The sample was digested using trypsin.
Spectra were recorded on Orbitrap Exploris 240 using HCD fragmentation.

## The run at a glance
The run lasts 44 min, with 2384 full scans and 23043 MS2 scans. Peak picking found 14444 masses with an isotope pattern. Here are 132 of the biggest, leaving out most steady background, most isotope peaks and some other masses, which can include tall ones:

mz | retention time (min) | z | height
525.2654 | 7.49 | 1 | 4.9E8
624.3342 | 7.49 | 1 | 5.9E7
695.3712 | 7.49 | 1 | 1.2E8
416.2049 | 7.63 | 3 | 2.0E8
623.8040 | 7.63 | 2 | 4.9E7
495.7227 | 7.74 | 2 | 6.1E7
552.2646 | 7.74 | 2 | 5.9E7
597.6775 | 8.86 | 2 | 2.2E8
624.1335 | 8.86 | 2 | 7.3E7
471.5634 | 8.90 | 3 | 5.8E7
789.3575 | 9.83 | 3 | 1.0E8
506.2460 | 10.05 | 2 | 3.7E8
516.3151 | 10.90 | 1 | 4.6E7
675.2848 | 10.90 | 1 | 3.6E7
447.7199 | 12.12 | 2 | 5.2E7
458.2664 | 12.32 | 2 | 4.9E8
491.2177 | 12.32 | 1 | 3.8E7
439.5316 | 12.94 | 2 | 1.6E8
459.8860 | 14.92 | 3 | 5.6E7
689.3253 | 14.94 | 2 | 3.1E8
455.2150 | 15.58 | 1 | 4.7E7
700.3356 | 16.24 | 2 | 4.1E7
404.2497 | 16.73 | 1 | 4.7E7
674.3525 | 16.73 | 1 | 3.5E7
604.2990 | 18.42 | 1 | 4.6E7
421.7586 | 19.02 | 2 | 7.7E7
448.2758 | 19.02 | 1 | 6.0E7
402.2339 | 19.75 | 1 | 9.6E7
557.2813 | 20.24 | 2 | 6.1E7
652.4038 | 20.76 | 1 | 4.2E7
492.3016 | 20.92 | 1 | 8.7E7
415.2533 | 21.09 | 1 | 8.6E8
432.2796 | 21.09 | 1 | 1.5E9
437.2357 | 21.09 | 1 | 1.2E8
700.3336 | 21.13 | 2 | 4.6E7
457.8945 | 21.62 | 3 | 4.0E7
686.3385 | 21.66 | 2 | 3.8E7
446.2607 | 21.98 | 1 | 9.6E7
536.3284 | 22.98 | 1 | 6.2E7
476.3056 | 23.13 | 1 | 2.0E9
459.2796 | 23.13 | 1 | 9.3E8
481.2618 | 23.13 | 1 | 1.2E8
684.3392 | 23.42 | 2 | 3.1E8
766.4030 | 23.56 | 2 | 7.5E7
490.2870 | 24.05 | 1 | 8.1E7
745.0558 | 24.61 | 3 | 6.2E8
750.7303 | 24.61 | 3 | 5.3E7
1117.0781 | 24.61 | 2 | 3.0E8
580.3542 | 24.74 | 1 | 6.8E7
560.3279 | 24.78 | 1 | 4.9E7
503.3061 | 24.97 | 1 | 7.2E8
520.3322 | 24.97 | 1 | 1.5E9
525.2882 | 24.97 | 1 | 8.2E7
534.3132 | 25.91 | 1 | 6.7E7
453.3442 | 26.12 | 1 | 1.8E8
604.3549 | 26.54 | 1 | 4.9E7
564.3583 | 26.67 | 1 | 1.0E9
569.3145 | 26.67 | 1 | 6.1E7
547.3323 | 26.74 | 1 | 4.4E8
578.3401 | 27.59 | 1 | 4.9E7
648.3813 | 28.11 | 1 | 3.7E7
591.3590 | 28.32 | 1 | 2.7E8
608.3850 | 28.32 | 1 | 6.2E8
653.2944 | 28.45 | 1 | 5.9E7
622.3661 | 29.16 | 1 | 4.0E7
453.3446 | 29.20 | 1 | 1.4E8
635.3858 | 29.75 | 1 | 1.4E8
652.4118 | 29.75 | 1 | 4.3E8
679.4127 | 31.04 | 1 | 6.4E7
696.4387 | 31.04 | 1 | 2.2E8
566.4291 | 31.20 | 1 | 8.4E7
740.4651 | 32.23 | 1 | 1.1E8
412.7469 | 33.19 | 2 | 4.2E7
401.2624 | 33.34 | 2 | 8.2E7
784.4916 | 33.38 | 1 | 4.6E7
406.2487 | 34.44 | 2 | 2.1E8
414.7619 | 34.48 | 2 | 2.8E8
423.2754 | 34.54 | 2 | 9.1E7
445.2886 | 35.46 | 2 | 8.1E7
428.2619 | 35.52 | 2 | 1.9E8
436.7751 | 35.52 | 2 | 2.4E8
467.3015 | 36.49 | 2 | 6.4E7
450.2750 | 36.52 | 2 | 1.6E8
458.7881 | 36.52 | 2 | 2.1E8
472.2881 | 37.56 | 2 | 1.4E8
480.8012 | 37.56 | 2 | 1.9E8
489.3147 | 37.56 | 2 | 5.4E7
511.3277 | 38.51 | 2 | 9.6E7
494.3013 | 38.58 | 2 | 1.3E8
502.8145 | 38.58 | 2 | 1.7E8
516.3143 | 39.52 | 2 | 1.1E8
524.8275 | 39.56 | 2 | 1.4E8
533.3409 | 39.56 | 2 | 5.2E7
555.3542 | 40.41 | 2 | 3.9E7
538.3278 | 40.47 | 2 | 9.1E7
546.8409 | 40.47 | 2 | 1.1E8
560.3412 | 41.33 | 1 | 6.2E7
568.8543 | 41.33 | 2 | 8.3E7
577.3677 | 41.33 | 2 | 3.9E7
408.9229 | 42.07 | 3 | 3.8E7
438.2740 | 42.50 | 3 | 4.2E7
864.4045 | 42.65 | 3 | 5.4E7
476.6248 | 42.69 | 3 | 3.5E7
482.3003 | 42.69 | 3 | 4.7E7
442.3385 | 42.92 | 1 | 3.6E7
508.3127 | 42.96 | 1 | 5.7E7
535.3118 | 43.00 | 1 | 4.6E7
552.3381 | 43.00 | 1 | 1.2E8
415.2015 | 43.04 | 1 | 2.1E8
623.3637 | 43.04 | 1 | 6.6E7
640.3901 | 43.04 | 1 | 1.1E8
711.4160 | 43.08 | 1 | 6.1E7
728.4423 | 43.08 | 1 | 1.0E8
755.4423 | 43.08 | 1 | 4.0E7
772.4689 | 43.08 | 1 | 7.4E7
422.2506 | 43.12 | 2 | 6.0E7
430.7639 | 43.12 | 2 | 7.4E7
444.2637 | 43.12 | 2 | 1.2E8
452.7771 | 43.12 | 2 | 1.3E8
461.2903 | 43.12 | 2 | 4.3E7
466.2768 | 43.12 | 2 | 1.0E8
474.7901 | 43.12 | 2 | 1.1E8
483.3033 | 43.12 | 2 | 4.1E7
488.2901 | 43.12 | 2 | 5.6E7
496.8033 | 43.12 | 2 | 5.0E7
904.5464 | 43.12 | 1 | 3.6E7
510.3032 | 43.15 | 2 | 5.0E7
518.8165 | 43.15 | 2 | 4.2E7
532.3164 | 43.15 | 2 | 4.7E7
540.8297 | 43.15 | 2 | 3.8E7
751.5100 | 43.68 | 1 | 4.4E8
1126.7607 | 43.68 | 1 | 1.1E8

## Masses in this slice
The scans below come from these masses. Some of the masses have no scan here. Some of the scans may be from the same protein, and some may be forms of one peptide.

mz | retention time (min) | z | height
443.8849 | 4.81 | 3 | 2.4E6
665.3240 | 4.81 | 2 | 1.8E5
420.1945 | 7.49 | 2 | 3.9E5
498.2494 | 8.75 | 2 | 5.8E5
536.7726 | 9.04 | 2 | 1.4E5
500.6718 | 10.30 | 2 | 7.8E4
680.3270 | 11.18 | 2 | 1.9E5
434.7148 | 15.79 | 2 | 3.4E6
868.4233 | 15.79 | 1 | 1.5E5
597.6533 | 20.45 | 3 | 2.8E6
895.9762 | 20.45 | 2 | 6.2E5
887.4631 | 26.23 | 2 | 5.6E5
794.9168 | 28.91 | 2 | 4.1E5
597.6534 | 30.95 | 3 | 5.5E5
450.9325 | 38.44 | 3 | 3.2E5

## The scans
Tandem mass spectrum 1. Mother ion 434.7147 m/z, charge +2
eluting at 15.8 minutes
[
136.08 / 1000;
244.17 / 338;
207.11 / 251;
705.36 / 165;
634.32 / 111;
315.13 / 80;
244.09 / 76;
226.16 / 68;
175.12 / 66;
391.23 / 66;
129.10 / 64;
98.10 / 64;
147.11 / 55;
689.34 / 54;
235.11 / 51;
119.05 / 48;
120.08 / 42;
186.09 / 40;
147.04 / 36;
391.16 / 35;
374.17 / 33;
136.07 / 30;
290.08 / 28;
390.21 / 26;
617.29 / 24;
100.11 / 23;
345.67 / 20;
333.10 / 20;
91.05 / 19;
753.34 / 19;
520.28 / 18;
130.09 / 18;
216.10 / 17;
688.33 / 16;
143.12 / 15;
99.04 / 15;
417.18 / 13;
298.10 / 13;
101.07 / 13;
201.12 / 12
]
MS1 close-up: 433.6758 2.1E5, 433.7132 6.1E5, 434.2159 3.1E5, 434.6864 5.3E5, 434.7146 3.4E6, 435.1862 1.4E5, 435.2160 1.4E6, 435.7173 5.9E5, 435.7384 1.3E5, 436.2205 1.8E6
Suggested sequence: YANEFPK
Certainty: 0.99
Close rivals: -
Ions assigned:
m/z 147.11: y1
m/z 244.17: y2
m/z 391.23: y3
m/z 520.28: y4
m/z 634.32: y5
m/z 705.36: y6
m/z 235.11: b2
m/z 129.10: y1-H2O
m/z 130.09: y1-NH3
m/z 226.16: y2-H2O
m/z 617.29: y5-NH3
m/z 688.33: y6-NH3
m/z 207.11: a2
m/z 186.09: int AN
m/z 216.10: int NE-CO
m/z 244.09: int NE
m/z 315.13: int ANE
m/z 391.16: int NEF
m/z 120.08: imm. F
m/z 136.08: imm. Y

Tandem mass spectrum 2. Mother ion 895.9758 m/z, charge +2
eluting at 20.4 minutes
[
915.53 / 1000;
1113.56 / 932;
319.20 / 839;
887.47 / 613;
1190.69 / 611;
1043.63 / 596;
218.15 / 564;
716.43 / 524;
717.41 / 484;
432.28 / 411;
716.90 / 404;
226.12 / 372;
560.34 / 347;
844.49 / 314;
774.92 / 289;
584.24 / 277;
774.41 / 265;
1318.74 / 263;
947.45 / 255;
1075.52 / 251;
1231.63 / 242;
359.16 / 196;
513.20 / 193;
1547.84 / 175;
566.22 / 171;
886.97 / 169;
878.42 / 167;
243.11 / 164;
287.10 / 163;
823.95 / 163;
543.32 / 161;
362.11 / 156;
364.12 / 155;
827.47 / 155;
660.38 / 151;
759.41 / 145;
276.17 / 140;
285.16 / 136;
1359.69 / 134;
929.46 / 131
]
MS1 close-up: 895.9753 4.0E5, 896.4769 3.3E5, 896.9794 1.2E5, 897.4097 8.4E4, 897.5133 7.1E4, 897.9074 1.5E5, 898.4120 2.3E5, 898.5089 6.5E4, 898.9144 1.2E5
Suggested sequence: GSVDNGAFKAQGVQLTAK
Certainty: 0.99
Close rivals: -
Ions assigned:
m/z 218.15: y2
m/z 319.20: y3
m/z 432.28: y4
m/z 560.34: y5
m/z 716.43: y7
m/z 844.49: y8
m/z 915.53: y9
m/z 1043.63: y10
m/z 1190.69: y11
m/z 1318.74: y13
m/z 716.90: y14²⁺
m/z 1547.84: y15
m/z 774.41: y15²⁺
m/z 823.95: y16²⁺
m/z 359.16: b4
m/z 947.45: b10
m/z 1075.52: b11
m/z 1231.63: b13
m/z 543.32: y5-NH3
m/z 827.47: y8-NH3
m/z 226.12: b3-H2O
m/z 513.20: b6-NH3
m/z 584.24: b7-NH3
m/z 929.46: b10-H2O
m/z 886.97: prec-H2O²⁺
m/z 887.47: prec-NH3²⁺
m/z 243.11: int NGA
m/z 276.17: int FK
m/z 285.16: int QGV
m/z 287.10: int DNG
m/z 717.41: y14²⁺ 13C
m/z 774.92: y15²⁺ 13C

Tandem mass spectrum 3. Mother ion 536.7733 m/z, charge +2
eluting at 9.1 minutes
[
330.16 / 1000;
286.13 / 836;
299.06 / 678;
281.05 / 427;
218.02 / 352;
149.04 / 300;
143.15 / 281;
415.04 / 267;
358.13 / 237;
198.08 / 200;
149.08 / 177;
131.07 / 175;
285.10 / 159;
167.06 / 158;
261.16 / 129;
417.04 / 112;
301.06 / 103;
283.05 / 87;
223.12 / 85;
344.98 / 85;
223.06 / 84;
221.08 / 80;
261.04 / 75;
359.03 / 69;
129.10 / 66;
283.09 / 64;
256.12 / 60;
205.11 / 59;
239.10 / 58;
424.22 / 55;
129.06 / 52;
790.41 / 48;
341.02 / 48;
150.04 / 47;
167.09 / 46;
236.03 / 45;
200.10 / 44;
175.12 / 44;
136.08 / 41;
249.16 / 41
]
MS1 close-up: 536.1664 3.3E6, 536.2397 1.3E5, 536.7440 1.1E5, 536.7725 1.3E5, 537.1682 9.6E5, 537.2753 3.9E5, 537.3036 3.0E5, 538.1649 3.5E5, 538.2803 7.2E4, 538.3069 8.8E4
Suggested sequence: GPQTVNEATR
Certainty: 0.60
Close rivals: something unlisted 0.40
Ions assigned:
m/z 175.12: y1
m/z 790.41: y7

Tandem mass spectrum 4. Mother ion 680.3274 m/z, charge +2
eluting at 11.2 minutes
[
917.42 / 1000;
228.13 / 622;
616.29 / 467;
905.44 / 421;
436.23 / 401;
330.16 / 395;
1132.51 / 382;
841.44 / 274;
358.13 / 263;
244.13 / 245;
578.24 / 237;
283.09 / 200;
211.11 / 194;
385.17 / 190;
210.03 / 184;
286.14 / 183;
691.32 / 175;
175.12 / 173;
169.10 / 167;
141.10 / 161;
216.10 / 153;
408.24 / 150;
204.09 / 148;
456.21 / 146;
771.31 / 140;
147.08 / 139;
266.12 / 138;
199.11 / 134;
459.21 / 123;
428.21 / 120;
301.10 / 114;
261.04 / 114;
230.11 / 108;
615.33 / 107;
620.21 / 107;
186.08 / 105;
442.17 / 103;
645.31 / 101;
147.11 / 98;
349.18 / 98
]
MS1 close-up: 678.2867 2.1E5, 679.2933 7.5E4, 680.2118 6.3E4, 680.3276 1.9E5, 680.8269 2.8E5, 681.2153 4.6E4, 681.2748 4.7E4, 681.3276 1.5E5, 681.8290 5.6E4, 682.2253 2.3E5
Suggested sequence: VQSQPEINDSDK
Certainty: 0.99
Close rivals: -
Ions assigned:
m/z 147.11: y1
m/z 349.18: y3
m/z 578.24: y5
m/z 691.32: y6
m/z 917.42: y8
m/z 459.21: y8²⁺
m/z 1132.51: y10
m/z 228.13: b2
m/z 244.13: y2-H2O
m/z 211.11: b2-NH3

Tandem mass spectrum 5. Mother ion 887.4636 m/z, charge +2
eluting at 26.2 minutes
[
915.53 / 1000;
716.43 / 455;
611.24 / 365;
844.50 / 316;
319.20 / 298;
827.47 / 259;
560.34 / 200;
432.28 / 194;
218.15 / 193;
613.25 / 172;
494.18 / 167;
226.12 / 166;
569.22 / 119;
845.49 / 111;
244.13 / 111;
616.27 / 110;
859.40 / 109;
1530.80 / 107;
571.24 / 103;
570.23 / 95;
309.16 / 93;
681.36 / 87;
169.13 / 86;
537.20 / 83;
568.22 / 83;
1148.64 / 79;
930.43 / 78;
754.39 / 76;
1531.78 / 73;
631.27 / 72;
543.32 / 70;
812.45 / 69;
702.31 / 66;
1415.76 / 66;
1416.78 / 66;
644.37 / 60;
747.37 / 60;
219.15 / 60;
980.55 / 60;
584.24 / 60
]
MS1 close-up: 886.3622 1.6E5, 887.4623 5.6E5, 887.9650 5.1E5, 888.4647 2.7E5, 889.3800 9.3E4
Compared with scan 2, the neutral mass is about 17.02 Da lighter. Recurring here: scan 2's y2, y3, y4, y5, y7, y8 and y9. Moved by the same mass: that scan's b10 to 930.43, y15 to 1530.80.
Suggested sequence: GSVDN(-17.03)GAFKAQGVQLTAK
Certainty: 0.60
Close rivals: something unlisted 0.40
Ions assigned:
m/z 218.15: y2
m/z 319.20: y3
m/z 432.28: y4
m/z 560.34: y5
m/z 716.43: y7
m/z 844.50: y8
m/z 915.53: y9
m/z 1415.76: y14
m/z 1530.80: y15
m/z 244.13: b3
m/z 584.24: b7
m/z 859.40: b9
m/z 930.43: b10
m/z 543.32: y5-NH3
m/z 827.47: y8-NH3
m/z 226.12: b3-H2O

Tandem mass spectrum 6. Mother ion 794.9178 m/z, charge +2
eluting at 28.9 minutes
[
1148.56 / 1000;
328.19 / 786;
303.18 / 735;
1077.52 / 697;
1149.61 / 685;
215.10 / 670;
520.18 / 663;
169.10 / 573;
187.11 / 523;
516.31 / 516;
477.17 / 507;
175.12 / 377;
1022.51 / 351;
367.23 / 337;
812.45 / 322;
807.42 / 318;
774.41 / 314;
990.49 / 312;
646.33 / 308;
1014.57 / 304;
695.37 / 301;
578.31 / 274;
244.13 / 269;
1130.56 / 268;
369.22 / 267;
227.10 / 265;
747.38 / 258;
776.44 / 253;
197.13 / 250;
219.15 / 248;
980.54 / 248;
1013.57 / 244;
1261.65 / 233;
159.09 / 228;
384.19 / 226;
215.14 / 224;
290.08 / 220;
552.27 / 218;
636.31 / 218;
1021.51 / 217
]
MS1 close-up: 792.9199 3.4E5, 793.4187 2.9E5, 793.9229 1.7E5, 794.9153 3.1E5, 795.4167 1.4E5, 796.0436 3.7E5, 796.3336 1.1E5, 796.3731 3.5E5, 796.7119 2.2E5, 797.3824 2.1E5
Suggested sequence: DVLLASSETALADQR
Certainty: 0.99
Close rivals: -
Ions assigned:
m/z 175.12: y1
m/z 303.18: y2
m/z 774.41: y7
m/z 990.49: y9
m/z 1077.52: y10
m/z 1148.56: y11
m/z 1261.65: y12
m/z 215.10: b2
m/z 328.19: b3
m/z 1130.56: y11-H2O
m/z 187.11: a2

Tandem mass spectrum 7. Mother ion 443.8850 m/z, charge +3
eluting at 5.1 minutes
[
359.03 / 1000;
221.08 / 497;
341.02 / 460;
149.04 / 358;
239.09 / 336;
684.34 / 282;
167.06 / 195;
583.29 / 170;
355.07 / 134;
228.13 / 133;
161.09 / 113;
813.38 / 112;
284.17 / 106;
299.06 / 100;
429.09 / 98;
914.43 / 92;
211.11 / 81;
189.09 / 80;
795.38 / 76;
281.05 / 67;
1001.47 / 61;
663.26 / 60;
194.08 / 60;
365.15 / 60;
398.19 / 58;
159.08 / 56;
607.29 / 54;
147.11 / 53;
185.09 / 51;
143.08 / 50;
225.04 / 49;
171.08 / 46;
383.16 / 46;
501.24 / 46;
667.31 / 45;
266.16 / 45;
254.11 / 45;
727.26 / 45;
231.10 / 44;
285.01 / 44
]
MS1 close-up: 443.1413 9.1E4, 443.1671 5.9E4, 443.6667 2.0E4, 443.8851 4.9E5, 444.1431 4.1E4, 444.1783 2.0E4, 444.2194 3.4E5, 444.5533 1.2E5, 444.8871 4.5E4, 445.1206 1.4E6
Suggested sequence: VQTSTETGNQHK
Certainty: 0.99
Close rivals: -
Ions assigned:
m/z 147.11: y1
m/z 284.17: y2
m/z 583.29: y5
m/z 684.34: y6
m/z 813.38: y7
m/z 914.43: y8
m/z 1001.47: y9
m/z 501.24: y9²⁺
m/z 228.13: b2
m/z 266.16: y2-H2O
m/z 667.31: y6-NH3
m/z 795.38: y7-H2O
m/z 398.19: y7-H2O²⁺
m/z 211.11: b2-NH3

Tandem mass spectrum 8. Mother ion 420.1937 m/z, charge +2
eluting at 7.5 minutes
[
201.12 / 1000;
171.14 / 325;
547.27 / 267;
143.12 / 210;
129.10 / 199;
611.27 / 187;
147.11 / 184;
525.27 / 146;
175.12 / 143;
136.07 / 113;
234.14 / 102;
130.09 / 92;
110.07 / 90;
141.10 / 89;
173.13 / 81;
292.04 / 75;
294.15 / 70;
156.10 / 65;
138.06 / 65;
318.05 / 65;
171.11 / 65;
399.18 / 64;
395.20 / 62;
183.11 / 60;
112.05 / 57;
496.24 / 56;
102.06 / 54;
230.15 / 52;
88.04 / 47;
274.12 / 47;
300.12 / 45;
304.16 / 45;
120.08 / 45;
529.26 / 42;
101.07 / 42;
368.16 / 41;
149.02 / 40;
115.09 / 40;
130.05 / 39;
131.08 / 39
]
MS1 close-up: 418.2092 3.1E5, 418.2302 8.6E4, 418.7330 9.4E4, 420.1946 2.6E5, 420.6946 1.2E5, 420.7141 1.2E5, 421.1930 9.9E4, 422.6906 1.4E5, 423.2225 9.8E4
Suggested sequence: DIDTTM(+15.99)K
Certainty: 0.99
Close rivals: -
Ions assigned:
m/z 147.11: y1
m/z 294.15: y2
m/z 395.20: y3
m/z 496.24: y4
m/z 611.27: y5
m/z 129.10: y1-H2O
m/z 130.09: y1-NH3
m/z 230.15: y2-CH4SO
m/z 547.27: y5-CH4SO
m/z 88.04: a1
m/z 201.12: a2

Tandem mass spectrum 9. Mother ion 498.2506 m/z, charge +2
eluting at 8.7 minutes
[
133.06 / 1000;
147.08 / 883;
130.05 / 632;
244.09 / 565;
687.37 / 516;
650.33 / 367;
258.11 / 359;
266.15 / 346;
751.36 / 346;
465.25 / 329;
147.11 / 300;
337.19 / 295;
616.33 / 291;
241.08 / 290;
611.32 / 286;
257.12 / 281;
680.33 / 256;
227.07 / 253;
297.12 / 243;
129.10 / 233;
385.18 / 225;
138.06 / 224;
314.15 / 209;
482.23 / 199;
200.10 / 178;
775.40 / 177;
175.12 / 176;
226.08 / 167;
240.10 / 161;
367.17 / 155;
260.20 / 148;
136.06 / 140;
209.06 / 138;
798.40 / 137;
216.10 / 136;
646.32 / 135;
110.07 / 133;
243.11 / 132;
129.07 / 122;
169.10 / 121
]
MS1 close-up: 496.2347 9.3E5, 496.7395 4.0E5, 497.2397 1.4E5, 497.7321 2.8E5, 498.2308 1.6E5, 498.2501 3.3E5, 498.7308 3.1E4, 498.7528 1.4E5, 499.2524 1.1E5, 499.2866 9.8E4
Suggested sequence: QNAAPPAAQQ
Certainty: 0.99
Close rivals: -
Ions assigned:
m/z 147.08: y1
m/z 611.32: y6
m/z 243.11: b2
m/z 314.15: b3
m/z 385.18: b4
m/z 482.23: b5
m/z 650.33: b7
m/z 129.07: y1-H2O
m/z 130.05: y1-NH3
m/z 257.12: y2-H2O
m/z 258.11: y2-NH3
m/z 226.08: b2-NH3
m/z 297.12: b3-NH3
m/z 367.17: b4-H2O
m/z 266.15: int APP
m/z 337.19: int AAPP
m/z 465.25: int PPAAQ

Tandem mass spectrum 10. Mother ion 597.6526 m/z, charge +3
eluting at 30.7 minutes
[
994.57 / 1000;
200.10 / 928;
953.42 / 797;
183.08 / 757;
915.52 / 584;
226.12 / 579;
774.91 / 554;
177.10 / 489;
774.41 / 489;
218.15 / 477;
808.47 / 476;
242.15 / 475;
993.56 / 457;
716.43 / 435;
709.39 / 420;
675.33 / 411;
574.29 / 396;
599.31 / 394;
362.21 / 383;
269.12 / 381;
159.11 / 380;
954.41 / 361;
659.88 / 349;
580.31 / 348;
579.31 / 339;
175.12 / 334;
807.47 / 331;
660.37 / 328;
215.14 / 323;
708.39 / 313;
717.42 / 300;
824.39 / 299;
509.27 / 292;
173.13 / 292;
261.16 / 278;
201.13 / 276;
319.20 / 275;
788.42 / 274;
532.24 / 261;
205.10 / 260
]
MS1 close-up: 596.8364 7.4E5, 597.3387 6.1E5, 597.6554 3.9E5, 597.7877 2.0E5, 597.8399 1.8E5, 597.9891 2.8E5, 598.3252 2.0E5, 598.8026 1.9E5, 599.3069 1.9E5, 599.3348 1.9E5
Same neutral mass as scan 2, in a different charge state, but 10 min later. Shared peaks include scan 2's y2, y3, y7, y9 and y15²⁺.
Suggested sequence: GSVDNGAFKAQGVQLTAK
Certainty: 0.90
Close rivals: -
Ions assigned:
m/z 218.15: y2
m/z 319.20: y3
m/z 716.43: y7
m/z 915.52: y9
m/z 659.88: y13²⁺
m/z 774.41: y15²⁺
m/z 201.13: y2-NH3
m/z 708.39: y14-NH3²⁺
m/z 226.12: b3-H2O
m/z 774.91: y15²⁺ 13C
Likely co-fragmented peptide: LQEDEAFTNK/2 at m/z 597.79, with b2 242.15, y2 261.16, y3 362.21, y4 509.27, y5 580.31, y8 953.42

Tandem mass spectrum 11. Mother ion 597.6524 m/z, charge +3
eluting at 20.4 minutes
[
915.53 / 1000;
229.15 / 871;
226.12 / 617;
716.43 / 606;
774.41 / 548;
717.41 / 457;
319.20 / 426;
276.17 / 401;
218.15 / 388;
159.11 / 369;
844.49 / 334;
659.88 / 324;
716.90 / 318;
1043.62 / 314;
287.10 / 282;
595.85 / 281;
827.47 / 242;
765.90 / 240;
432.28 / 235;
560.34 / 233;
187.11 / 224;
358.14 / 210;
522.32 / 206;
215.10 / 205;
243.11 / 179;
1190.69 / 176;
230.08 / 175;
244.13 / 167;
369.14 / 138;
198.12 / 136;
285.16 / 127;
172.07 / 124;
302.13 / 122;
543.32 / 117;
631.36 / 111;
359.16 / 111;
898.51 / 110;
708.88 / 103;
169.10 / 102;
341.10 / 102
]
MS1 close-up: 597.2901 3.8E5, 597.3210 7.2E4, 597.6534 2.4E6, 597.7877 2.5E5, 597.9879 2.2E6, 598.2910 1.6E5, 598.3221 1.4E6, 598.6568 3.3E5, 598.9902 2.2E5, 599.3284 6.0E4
Same precursor as scan 10, but 10 min earlier. Recurring here: scan 10's y2, y3, y7, y9, y13²⁺ and y15²⁺.
Suggested sequence: GSVDNGAFKAQGVQLTAK
Certainty: 0.99
Close rivals: -
Ions assigned:
m/z 218.15: y2
m/z 319.20: y3
m/z 432.28: y4
m/z 560.34: y5
m/z 716.43: y7
m/z 844.49: y8
m/z 915.53: y9
m/z 1043.62: y10
m/z 522.32: y10²⁺
m/z 1190.69: y11
m/z 595.85: y11²⁺
m/z 631.36: y12²⁺
m/z 659.88: y13²⁺
m/z 716.90: y14²⁺
m/z 774.41: y15²⁺
m/z 244.13: b3
m/z 359.16: b4
m/z 543.32: y5-NH3
m/z 827.47: y8-NH3
m/z 898.51: y9-NH3
m/z 765.90: y15-NH3²⁺
m/z 226.12: b3-H2O
m/z 159.11: int SV-CO
m/z 169.10: int SV-H2O
m/z 172.07: int NG
m/z 187.11: int SV
m/z 215.10: int VD
m/z 230.08: int DN
m/z 243.11: int NGA
m/z 276.17: int FK
m/z 285.16: int QGV
m/z 287.10: int DNG
m/z 302.13: int SVD
m/z 358.14: int DNGA

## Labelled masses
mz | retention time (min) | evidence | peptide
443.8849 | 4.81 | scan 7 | VQTSTETGNQHK
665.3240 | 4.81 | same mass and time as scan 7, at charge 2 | VQTSTETGNQHK
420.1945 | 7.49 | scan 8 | DIDTTM(+15.99)K
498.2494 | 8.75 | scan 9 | QNAAPPAAQQ
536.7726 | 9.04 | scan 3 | GPQTVNEATR (uncertain)
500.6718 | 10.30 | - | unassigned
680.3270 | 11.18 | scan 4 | VQSQPEINDSDK
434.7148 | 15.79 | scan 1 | YANEFPK
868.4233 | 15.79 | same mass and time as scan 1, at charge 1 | YANEFPK
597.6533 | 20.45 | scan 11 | GSVDNGAFKAQGVQLTAK
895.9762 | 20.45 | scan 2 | GSVDNGAFKAQGVQLTAK
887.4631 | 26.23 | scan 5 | GSVDN(-17.03)GAFKAQGVQLTAK (uncertain)
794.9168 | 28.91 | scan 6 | DVLLASSETALADQR
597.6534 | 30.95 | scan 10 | GSVDNGAFKAQGVQLTAK
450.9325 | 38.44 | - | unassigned